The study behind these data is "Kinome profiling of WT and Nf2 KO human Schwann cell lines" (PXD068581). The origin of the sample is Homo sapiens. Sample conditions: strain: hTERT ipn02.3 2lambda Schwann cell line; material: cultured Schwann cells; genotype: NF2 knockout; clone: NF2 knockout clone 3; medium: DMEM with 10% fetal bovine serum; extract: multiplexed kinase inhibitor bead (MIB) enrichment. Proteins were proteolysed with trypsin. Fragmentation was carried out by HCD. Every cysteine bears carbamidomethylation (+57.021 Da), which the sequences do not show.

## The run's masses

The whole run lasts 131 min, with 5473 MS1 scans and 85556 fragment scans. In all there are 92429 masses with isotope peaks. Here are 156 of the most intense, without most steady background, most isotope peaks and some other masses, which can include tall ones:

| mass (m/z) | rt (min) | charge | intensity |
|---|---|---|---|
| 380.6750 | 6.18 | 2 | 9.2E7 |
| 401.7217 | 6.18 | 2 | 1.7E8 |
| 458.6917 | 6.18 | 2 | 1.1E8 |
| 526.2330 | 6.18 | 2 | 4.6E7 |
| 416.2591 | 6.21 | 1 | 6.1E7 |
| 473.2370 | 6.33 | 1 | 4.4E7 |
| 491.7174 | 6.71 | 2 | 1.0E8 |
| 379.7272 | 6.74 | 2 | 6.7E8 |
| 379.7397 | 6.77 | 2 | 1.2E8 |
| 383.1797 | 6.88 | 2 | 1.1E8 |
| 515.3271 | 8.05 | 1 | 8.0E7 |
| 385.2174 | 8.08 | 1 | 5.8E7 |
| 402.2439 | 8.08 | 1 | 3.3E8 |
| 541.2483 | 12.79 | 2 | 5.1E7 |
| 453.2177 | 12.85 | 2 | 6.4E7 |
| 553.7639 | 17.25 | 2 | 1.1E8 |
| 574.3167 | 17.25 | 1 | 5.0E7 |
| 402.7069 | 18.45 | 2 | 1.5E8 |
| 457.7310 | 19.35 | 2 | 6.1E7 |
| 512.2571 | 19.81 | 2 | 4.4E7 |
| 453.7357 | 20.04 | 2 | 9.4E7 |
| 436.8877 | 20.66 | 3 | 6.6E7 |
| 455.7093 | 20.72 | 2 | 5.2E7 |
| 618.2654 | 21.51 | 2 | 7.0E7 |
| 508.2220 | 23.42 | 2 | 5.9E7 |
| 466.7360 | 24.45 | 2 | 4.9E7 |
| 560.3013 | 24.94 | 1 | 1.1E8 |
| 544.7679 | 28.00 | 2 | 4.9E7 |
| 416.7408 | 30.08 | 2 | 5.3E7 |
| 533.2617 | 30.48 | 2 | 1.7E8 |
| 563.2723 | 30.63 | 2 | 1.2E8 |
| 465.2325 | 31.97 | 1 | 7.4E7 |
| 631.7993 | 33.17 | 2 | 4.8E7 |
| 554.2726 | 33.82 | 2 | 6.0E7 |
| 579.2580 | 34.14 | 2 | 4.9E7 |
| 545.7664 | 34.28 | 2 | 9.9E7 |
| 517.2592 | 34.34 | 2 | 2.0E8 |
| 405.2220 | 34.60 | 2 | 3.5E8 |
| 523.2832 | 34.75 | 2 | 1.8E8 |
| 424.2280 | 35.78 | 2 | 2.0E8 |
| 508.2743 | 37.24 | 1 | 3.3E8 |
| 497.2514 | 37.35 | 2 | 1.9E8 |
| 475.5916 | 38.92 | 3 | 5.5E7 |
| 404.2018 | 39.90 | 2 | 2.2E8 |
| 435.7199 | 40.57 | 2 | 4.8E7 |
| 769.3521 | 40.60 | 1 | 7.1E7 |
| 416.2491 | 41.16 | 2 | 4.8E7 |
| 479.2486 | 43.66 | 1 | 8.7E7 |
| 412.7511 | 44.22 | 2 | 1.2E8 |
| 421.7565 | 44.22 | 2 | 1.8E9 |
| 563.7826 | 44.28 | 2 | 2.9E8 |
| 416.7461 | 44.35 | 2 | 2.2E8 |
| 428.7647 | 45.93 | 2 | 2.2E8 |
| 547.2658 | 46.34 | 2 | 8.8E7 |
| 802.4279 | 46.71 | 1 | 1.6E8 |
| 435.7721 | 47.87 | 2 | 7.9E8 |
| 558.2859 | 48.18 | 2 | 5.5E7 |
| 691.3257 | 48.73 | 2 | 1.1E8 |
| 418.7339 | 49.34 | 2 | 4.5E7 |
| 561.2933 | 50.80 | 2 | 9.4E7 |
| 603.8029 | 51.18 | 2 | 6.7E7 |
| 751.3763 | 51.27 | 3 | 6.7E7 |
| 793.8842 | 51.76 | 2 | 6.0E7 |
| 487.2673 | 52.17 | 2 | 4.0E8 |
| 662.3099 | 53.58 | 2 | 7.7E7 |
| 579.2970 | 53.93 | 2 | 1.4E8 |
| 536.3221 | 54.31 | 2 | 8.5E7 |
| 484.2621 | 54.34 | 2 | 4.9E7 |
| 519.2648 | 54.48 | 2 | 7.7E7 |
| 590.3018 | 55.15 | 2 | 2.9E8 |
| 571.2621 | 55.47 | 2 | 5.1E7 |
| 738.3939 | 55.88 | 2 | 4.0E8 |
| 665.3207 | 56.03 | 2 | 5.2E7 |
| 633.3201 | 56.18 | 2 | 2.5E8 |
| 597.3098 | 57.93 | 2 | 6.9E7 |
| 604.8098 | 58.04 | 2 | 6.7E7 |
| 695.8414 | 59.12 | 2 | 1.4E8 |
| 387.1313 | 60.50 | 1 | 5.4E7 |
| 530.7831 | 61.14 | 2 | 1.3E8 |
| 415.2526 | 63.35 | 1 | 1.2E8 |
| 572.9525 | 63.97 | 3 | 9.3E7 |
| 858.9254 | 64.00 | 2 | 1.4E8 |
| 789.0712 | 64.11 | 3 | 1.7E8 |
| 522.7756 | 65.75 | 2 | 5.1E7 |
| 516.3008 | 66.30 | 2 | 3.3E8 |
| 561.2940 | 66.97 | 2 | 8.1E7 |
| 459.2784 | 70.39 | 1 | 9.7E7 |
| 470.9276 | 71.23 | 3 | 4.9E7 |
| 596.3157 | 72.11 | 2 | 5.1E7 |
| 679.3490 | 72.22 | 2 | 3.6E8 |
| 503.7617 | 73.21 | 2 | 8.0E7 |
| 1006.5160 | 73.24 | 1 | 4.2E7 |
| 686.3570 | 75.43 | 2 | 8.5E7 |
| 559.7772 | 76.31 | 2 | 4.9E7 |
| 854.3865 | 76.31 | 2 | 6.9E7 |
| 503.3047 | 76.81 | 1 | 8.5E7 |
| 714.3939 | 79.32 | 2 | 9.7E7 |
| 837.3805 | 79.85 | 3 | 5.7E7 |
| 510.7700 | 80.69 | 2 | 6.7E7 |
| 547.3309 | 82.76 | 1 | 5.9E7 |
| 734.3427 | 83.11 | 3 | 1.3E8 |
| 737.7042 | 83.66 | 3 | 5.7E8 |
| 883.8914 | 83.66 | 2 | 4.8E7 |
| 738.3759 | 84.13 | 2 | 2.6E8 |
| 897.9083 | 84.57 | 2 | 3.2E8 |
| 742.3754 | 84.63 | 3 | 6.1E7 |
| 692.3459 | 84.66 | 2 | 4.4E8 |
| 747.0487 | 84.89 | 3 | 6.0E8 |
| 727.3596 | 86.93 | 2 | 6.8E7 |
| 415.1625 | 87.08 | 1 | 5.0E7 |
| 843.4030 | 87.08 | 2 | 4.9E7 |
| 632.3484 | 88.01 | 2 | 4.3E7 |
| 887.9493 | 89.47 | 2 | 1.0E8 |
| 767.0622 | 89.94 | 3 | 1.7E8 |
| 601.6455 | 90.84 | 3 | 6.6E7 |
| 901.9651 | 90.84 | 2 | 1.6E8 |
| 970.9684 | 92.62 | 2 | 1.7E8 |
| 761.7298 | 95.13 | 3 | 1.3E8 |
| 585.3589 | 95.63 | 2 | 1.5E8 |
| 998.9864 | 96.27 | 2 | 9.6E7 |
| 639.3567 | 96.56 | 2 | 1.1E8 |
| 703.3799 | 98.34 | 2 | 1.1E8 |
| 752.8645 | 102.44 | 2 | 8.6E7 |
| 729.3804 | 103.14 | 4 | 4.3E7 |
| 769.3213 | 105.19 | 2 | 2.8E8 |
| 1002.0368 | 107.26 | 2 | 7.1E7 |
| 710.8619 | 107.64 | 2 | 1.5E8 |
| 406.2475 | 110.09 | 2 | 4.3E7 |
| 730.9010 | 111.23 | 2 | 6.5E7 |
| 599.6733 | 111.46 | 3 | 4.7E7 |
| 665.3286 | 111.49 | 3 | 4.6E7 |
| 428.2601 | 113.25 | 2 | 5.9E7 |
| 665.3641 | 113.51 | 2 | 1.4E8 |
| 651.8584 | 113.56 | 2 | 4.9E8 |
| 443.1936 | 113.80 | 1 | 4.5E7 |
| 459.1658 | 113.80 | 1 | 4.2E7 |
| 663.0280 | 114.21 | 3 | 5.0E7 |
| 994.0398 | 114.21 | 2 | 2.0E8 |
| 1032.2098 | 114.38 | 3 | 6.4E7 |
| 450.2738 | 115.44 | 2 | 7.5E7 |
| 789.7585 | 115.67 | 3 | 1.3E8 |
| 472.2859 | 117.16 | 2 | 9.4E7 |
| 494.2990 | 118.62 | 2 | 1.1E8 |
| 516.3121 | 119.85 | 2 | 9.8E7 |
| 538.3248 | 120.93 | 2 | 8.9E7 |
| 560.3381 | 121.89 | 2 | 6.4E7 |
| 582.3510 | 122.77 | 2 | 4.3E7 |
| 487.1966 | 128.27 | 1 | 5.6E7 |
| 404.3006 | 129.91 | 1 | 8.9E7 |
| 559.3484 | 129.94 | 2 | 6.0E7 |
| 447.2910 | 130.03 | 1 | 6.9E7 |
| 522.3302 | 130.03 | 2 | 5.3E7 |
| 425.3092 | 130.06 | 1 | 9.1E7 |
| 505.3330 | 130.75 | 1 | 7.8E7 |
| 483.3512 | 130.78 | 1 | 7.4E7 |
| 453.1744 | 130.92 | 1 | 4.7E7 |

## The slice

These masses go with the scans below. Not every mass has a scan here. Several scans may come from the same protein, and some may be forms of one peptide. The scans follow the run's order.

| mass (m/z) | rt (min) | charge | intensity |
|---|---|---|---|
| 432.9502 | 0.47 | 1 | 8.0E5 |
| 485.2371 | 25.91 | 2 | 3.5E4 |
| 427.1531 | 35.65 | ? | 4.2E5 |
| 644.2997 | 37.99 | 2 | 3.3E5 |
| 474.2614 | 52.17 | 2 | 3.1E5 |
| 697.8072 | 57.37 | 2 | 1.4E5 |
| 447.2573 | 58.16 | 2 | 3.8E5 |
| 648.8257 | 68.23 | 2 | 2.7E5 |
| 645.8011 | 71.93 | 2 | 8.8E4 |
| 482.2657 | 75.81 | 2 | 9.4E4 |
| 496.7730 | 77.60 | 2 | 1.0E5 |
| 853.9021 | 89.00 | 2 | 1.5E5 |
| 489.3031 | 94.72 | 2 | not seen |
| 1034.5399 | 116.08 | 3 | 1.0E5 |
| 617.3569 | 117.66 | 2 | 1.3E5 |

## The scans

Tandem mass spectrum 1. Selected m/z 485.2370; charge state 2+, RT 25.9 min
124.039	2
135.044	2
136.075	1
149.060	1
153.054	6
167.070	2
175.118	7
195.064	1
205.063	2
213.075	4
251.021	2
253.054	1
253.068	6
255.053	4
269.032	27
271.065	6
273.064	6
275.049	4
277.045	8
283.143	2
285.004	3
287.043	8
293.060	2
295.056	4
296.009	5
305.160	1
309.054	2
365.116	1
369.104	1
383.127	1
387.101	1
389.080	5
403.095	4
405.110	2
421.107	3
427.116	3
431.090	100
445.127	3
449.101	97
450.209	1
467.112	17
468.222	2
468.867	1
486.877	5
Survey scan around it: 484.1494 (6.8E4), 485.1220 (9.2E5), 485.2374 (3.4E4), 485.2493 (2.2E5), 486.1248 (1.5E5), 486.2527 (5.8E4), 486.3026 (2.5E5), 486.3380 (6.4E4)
Interpretation: unknown

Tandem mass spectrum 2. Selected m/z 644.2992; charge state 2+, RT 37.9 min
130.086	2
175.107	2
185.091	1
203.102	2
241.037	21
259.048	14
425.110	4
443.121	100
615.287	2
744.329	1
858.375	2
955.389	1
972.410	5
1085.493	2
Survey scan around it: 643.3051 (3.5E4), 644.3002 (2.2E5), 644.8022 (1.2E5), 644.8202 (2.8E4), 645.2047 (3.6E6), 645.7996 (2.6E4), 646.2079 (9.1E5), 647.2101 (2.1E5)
Interpretation: TTINNEYNYR, 0.90
Fragment matches: {"615.287": "y4", "744.329": "y5 +E", "858.375": "y6 +N", "972.410": "y7 +N", "1085.493": "y8 +I", "203.102": "b2 +TT", "955.389": "y7-NH3", "185.091": "b2-H2O", "175.107": "a2"}

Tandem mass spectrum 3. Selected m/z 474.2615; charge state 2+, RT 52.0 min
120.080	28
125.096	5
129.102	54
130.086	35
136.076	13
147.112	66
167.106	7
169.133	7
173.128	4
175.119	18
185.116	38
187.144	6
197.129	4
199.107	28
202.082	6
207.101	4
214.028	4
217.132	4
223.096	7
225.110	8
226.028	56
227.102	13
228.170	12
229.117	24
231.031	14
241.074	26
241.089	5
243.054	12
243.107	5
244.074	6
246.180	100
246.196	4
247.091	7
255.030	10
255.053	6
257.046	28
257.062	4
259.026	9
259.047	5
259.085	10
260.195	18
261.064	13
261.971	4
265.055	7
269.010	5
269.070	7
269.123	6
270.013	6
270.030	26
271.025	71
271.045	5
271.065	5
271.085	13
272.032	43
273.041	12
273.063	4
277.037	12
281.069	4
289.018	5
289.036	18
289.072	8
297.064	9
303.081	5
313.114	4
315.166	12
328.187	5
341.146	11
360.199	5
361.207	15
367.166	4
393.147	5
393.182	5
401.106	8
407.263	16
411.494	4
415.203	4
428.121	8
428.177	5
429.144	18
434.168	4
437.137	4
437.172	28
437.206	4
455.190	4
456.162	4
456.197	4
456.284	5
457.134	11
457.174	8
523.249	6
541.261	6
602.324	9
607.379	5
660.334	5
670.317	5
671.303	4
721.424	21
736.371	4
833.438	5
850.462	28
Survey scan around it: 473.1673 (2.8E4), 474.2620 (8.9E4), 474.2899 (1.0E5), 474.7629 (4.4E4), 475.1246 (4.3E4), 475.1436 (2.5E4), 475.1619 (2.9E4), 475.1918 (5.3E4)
Interpretation: PENSIFLK, 0.99
Fragment matches: {"147.112": "y1 +K", "260.195": "y2 +L", "407.263": "y3 +F", "607.379": "y5 +SI", "721.424": "y6 +N", "850.462": "y7 +E", "227.102": "b2 +PE", "341.146": "b3 +N", "428.177": "b4 +S", "541.261": "b5 +I", "129.102": "y1-H2O", "130.086": "y1-NH3", "833.438": "y7-NH3", "523.249": "b5-H2O", "670.317": "b6-H2O", "671.303": "b6-NH3", "199.107": "a2", "315.166": "int. NSI", "120.080": "imm. F"}

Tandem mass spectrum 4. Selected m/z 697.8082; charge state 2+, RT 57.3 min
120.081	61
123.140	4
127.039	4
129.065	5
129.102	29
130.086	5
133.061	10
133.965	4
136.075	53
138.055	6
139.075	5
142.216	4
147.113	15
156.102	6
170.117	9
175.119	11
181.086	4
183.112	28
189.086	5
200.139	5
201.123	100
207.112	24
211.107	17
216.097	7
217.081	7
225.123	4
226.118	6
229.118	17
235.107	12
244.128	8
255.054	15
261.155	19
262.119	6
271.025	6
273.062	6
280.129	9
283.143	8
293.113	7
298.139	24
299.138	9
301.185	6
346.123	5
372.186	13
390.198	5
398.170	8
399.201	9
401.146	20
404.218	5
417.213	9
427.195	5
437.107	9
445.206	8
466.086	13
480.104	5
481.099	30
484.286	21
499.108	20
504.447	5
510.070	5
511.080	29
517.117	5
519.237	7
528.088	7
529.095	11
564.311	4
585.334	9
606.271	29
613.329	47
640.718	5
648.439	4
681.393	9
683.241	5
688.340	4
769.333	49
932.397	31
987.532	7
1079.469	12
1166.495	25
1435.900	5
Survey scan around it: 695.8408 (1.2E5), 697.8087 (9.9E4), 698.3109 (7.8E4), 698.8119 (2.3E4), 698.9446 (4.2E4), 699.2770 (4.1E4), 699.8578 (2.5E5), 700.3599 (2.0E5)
Interpretation: EVSFYYSEENK, 0.99
Fragment matches: {"147.113": "y1 +K", "261.155": "y2 +N", "390.198": "y3 +E", "519.237": "y4 +E", "606.271": "y5 +S", "769.333": "y6 +Y", "932.397": "y7 +Y", "1079.469": "y8 +F", "1166.495": "y9 +S", "229.118": "b2 +EV", "129.102": "y1-H2O", "130.086": "y1-NH3", "244.128": "y2-NH3", "372.186": "y3-H2O", "211.107": "b2-H2O", "298.139": "b3-H2O", "445.206": "b4-H2O", "201.123": "a2", "189.086": "int. SE-CO", "207.112": "int. SF-CO", "217.081": "int. SE", "235.107": "int. SF", "346.123": "int. SEE", "398.170": "int. SFY", "120.081": "imm. F", "136.075": "imm. Y"}

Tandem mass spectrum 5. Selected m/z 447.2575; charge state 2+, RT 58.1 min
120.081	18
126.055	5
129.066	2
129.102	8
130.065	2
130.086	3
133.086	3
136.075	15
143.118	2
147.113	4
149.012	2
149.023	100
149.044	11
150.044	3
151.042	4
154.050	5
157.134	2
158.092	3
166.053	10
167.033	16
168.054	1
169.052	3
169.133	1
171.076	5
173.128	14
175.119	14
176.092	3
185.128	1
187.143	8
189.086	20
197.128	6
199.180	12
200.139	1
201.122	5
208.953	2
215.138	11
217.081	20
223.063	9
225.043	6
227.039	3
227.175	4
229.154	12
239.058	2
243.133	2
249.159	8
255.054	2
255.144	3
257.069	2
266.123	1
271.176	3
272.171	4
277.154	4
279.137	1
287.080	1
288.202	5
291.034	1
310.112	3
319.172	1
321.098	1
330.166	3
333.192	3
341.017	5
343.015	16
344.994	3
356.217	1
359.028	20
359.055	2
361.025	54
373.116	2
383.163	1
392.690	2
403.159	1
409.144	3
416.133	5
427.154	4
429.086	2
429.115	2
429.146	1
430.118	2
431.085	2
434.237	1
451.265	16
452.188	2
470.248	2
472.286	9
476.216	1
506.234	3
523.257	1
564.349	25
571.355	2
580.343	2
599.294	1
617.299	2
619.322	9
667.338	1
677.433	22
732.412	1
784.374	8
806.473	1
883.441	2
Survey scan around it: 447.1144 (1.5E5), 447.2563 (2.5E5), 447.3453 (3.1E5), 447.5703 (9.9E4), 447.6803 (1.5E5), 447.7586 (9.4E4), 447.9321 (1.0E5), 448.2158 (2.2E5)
Interpretation: SEILYIR, 0.99
Fragment matches: {"175.119": "y1 +R", "288.202": "y2 +I", "451.265": "y3 +Y", "564.349": "y4 +L", "677.433": "y5 +I", "806.473": "y6 +E", "217.081": "b2 +SE", "330.166": "b3 +I", "158.092": "y1-NH3", "271.176": "y2-NH3", "434.237": "y3-NH3", "189.086": "a2", "356.217": "int. EIL", "136.075": "imm. Y"}

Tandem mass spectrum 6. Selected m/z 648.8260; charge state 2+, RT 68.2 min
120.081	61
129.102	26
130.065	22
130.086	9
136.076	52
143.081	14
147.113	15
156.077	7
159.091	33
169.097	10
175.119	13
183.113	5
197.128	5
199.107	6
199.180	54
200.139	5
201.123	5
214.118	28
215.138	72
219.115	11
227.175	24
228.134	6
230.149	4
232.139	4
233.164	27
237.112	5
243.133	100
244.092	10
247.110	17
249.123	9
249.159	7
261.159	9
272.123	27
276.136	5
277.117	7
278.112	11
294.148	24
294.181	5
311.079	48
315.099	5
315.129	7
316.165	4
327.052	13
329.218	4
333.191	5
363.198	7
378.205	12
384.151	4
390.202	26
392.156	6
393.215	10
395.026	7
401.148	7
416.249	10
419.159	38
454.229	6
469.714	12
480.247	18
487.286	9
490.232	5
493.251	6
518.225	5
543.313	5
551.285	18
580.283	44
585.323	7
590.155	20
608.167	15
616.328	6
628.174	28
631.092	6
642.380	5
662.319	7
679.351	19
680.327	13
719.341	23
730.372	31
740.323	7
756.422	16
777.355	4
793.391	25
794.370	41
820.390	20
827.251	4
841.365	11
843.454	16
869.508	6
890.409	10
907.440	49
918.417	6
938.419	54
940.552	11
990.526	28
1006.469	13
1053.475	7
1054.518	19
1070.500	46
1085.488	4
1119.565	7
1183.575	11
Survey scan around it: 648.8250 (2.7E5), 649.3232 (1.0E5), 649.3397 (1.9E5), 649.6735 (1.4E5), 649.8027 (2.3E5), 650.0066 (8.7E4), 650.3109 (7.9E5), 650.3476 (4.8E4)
Interpretation: IEFLNEASVM[Oxidation]K, 0.99
Fragment matches: {"147.113": "y1 +K", "294.148": "y2 +M[Oxidation]", "393.215": "y3 +V", "480.247": "y4 +S", "551.285": "y5 +A", "680.327": "y6 +E", "794.370": "y7 +N", "454.229": "y8++ +L", "1054.518": "y9 +F", "1183.575": "y10 +E", "243.133": "b2 +IE", "390.202": "b3 +F", "129.102": "y1-H2O", "130.086": "y1-NH3", "230.149": "y2-CH4SO", "276.136": "y2-H2O", "329.218": "y3-CH4SO", "416.249": "y4-CH4SO", "487.286": "y5-CH4SO", "616.328": "y6-CH4SO", "662.319": "y6-H2O", "730.372": "y7-CH4SO", "843.454": "y8-CH4SO", "990.526": "y9-CH4SO", "1119.565": "y10-CH4SO", "215.138": "a2", "315.129": "int. NEA", "120.081": "imm. F"}
Likely also present: LLYNNVSNFGR (2+), giving y1 175.119, b2 227.175, y2 232.139, y4 493.251, y5 580.283, y6 679.351, y7 793.391, y8 907.440, y9 1070.500

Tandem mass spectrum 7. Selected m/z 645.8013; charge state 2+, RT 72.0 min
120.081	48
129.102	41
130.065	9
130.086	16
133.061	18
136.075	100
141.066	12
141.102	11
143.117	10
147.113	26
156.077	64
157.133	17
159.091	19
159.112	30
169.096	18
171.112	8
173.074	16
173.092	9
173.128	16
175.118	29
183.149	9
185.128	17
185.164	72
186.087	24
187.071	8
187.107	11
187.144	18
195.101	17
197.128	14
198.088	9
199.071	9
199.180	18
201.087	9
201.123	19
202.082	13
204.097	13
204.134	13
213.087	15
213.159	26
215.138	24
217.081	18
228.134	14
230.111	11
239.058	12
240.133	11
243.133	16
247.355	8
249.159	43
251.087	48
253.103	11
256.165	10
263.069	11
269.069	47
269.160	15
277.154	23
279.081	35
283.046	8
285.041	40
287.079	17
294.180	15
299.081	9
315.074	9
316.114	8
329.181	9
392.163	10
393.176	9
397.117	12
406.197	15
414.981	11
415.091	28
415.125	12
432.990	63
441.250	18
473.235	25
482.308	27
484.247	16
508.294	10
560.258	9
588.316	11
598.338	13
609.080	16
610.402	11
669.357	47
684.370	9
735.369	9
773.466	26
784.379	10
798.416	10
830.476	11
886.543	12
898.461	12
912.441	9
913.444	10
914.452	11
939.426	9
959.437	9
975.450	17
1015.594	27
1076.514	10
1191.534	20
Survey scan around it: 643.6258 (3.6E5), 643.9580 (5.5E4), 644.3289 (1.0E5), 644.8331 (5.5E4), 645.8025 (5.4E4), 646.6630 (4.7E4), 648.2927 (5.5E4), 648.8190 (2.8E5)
Interpretation: VSESNGEFFFK, 0.90
Fragment matches: {"147.113": "y1 +K", "294.180": "y2 +F", "441.250": "y3 +F", "588.316": "y4 +F", "975.450": "y8", "1191.534": "y10 +SE", "187.107": "b2 +VS", "129.102": "y1-H2O", "130.086": "y1-NH3", "277.154": "y2-NH3", "169.096": "b2-H2O", "159.112": "a2", "120.081": "imm. F"}

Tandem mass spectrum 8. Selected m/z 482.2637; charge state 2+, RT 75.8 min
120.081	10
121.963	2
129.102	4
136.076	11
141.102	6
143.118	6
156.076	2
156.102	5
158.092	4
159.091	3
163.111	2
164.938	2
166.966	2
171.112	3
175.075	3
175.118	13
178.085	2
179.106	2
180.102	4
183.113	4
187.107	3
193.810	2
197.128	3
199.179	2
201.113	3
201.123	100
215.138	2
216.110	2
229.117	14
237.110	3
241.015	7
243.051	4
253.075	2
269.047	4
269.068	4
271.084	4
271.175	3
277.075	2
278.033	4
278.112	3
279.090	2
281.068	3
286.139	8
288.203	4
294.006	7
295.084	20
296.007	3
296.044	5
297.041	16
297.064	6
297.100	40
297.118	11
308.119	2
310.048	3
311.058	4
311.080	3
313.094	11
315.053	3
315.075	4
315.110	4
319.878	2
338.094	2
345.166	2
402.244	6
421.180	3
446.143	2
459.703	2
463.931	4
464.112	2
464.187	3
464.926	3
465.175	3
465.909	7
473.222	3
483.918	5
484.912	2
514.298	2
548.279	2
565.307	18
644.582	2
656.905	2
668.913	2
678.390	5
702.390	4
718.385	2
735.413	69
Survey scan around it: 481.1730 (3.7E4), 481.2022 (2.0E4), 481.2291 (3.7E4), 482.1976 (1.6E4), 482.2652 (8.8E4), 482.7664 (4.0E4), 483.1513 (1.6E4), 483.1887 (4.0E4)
Interpretation: DIGLYNLR, 0.99
Fragment matches: {"175.118": "y1 +R", "288.203": "y2 +L", "402.244": "y3 +N", "565.307": "y4 +Y", "678.390": "y5 +L", "735.413": "y6 +G", "229.117": "b2 +DI", "286.139": "b3 +G", "158.092": "y1-NH3", "271.175": "y2-NH3", "548.279": "y4-NH3", "718.385": "y6-NH3", "201.123": "a2", "143.118": "int. IG-CO", "171.112": "int. IG", "278.112": "int. YN", "136.076": "imm. Y"}

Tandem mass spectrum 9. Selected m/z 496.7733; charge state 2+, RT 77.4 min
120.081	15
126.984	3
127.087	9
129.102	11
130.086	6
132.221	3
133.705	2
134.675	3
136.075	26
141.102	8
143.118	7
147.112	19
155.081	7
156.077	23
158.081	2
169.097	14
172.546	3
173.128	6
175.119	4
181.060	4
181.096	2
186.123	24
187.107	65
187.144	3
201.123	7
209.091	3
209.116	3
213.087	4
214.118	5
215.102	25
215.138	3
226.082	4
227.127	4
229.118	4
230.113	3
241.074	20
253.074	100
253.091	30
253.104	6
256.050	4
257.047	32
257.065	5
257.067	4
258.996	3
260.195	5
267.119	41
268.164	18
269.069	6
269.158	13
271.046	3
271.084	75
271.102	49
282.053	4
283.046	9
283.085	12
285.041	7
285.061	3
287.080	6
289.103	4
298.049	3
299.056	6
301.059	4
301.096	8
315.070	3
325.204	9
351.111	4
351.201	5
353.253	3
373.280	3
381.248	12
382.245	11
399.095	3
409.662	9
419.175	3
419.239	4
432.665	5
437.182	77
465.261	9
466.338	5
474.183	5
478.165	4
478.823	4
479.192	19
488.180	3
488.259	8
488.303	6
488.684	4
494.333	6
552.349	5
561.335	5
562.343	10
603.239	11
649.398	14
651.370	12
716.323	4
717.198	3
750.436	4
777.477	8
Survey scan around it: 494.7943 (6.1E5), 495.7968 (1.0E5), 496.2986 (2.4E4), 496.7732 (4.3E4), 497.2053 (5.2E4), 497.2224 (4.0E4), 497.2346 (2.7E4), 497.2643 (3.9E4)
Interpretation: DVEPGILLH, 0.75 / anything else, 0.25
Fragment matches: {"156.077": "y1 +H", "269.158": "y2 +L", "382.245": "y3 +L", "552.349": "y5 +GI", "649.398": "y6 +P", "325.204": "y6++", "215.102": "b2 +DV", "187.107": "a2", "488.259": "prec-NH3++"}

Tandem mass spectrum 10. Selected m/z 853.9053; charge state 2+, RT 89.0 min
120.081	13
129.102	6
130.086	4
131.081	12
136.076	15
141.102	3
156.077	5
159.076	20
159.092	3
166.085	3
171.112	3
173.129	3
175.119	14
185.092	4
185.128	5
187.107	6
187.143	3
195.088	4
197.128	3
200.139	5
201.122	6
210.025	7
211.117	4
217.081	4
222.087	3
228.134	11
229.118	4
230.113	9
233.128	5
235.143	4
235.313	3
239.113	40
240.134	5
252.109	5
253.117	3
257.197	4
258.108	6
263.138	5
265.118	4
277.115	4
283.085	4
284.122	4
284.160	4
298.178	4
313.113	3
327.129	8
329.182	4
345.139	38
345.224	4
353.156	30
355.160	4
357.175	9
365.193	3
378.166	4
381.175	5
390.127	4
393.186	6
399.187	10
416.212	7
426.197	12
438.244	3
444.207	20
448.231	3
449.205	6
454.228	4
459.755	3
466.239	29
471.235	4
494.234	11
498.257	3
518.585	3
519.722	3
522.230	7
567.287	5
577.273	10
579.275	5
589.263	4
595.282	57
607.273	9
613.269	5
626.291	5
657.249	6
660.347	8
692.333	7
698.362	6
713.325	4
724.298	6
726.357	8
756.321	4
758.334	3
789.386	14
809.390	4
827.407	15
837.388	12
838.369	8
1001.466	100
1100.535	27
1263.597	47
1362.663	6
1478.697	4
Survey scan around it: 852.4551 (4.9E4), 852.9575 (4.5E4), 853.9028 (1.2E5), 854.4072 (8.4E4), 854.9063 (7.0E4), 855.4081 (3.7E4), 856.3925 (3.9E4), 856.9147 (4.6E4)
Interpretation: SAADVYVPDEWEVAR, 0.99
Fragment matches: {"175.119": "y1 +R", "345.224": "y3 +VA", "660.347": "y5 +WE", "789.386": "y6 +E", "1001.466": "y8 +PD", "1100.535": "y9 +V", "1263.597": "y10 +Y", "1362.663": "y11 +V", "159.076": "b2 +SA", "230.113": "b3 +A", "345.139": "b4 +D", "444.207": "b5 +V", "607.273": "b6 +Y", "327.129": "b4-H2O", "426.197": "b5-H2O", "589.263": "b6-H2O", "131.081": "a2", "416.212": "a5", "579.275": "a6", "258.108": "int. AAD", "357.175": "int. AADV", "378.166": "int. DVY", "449.205": "int. ADVY", "657.249": "int. PDEWE", "756.321": "int. PDEWEV", "136.076": "imm. Y", "159.092": "imm. W"}

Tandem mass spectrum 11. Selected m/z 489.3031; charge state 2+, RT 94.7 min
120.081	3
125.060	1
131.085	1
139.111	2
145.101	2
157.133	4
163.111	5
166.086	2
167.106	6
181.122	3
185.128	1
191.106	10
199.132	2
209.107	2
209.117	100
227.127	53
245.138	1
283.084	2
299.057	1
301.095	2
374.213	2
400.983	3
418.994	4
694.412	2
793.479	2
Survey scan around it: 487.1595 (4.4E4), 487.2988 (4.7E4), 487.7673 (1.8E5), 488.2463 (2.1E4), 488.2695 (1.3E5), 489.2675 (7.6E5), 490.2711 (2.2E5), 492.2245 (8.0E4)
Interpretation: ALVSLSFLK, 0.40 / anything else, 0.60
Fragment matches: {"694.412": "y6", "793.479": "y7 +V", "185.128": "b2 +AL", "157.133": "a2", "120.081": "imm. F"}

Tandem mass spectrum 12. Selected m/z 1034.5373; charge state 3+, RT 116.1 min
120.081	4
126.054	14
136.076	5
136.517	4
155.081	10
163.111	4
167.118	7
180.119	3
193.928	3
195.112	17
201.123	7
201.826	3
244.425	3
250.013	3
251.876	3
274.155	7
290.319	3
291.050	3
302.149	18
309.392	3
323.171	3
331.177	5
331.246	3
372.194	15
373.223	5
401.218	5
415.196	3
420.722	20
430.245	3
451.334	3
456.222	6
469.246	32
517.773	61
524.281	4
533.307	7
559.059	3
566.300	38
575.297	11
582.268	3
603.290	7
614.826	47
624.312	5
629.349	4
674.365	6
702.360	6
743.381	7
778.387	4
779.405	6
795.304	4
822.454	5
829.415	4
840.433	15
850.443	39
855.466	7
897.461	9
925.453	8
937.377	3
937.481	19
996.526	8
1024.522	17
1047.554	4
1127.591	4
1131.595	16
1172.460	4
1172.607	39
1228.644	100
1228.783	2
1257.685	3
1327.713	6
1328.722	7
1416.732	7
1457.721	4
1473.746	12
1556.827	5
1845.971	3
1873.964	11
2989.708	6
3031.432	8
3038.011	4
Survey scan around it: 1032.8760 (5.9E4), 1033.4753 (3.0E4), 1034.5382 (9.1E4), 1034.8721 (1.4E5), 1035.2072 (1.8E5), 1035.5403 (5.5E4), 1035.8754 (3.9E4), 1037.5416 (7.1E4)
Interpretation: GPYPPGPLAPPQPFGPGFVPPPPPPPYGPGR, 0.90
Fragment matches: {"743.381": "y7", "372.194": "y7++", "840.433": "y8 +P", "420.722": "y8++", "937.481": "y9 +P", "469.246": "y9++", "517.773": "y10++ +P", "1131.595": "y11 +P", "566.300": "y11++", "1228.644": "y12 +P", "614.826": "y12++", "1327.713": "y13 +V", "155.081": "b2 +GP", "415.196": "b4 +YP", "779.405": "b8", "850.443": "b9 +A", "1172.607": "b12 +PPQ", "1416.732": "b14 +PF", "1473.746": "b15 +G", "1873.964": "b19", "822.454": "a9", "1845.971": "a19", "167.118": "int. PP-CO", "195.112": "int. PP", "302.149": "int. PFG", "323.171": "int. PPQ", "401.218": "int. PGFV", "456.222": "int. PFGPG", "533.307": "int. PPGPLA", "603.290": "int. PFGPGF", "624.312": "int. PPQPFG", "120.081": "imm. F", "136.076": "imm. Y", "1328.722": "y13 13C"}

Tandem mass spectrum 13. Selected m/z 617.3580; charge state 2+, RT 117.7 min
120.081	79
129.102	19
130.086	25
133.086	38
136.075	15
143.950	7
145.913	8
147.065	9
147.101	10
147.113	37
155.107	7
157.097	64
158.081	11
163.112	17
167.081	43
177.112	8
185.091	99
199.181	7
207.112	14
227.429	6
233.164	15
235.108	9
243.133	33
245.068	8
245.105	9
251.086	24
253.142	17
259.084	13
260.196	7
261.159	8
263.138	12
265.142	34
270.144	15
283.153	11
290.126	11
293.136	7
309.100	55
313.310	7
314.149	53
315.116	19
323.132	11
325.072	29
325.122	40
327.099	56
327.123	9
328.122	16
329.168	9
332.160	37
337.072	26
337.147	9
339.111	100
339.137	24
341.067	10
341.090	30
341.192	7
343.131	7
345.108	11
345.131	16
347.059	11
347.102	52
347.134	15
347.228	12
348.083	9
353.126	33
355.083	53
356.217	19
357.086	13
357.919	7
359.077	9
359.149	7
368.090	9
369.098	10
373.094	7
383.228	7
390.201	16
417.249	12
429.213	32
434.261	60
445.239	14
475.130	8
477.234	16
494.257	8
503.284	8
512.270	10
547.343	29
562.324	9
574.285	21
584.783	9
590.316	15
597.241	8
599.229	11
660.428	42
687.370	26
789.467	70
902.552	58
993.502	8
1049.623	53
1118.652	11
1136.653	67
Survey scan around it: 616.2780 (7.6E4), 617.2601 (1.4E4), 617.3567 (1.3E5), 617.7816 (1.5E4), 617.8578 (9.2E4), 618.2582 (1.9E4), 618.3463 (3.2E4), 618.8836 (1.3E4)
Interpretation: PSFLEIISSIK, 0.99
Fragment matches: {"147.113": "y1 +K", "260.196": "y2 +I", "347.228": "y3 +S", "434.261": "y4 +S", "547.343": "y5 +I", "660.428": "y6 +I", "789.467": "y7 +E", "902.552": "y8 +L", "1049.623": "y9 +F", "1136.653": "y10 +S", "185.091": "b2 +PS", "332.160": "b3 +F", "445.239": "b4 +L", "574.285": "b5 +E", "687.370": "b6 +I", "129.102": "y1-H2O", "130.086": "y1-NH3", "1118.652": "y10-H2O", "167.081": "b2-H2O", "314.149": "b3-H2O", "157.097": "a2", "417.249": "a4", "207.112": "int. SF-CO", "233.164": "int. FL-CO", "235.108": "int. SF", "243.133": "int. LE", "261.159": "int. FL", "356.217": "int. LEI", "390.201": "int. FLE", "477.234": "int. SFLE", "503.284": "int. FLEI", "120.081": "imm. F"}

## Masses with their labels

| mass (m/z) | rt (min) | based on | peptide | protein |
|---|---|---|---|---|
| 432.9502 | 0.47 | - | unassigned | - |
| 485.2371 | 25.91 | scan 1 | unassigned | - |
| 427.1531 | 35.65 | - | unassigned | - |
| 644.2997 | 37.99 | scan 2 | TTINNEYNYR | IGF1R |
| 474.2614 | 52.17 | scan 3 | PENSIFLK | IGF1R |
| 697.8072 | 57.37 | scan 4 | EVSFYYSEENK | IGF1R |
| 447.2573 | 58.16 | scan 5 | SEILYIR | IGF1R |
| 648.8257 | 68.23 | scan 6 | IEFLNEASVM[Oxidation]K | IGF1R (or a close relative) |
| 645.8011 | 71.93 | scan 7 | VSESNGEFFFK | INTS2 |
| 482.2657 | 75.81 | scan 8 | DIGLYNLR | IGF1R |
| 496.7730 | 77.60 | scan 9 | DVEPGILLH (uncertain) | IGF1R, if the peptide is right |
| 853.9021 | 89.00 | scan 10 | SAADVYVPDEWEVAR | IGF1R |
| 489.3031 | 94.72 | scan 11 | ALVSLSFLK (only a guess) | IGF1R, if the peptide is right |
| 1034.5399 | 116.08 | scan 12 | GPYPPGPLAPPQPFGPGFVPPPPPPPYGPGR | SMR3B |
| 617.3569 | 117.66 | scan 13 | PSFLEIISSIK | IGF1R |

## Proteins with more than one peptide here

- Scans 2, 3, 4, 5, 6, 8, 10 and 13: 8 peptides of Insulin-like growth factor 1 receptor (IGF1R, P08069). These scans cover residues 127-134, 195-204, 599-605, 844-851, 982-996, 1045-1055, 1257-1267 and 1276-1286 of its 1367 residues. 1 of the peptides could also come from a close relative. Scans 9 and 11 may belong here too.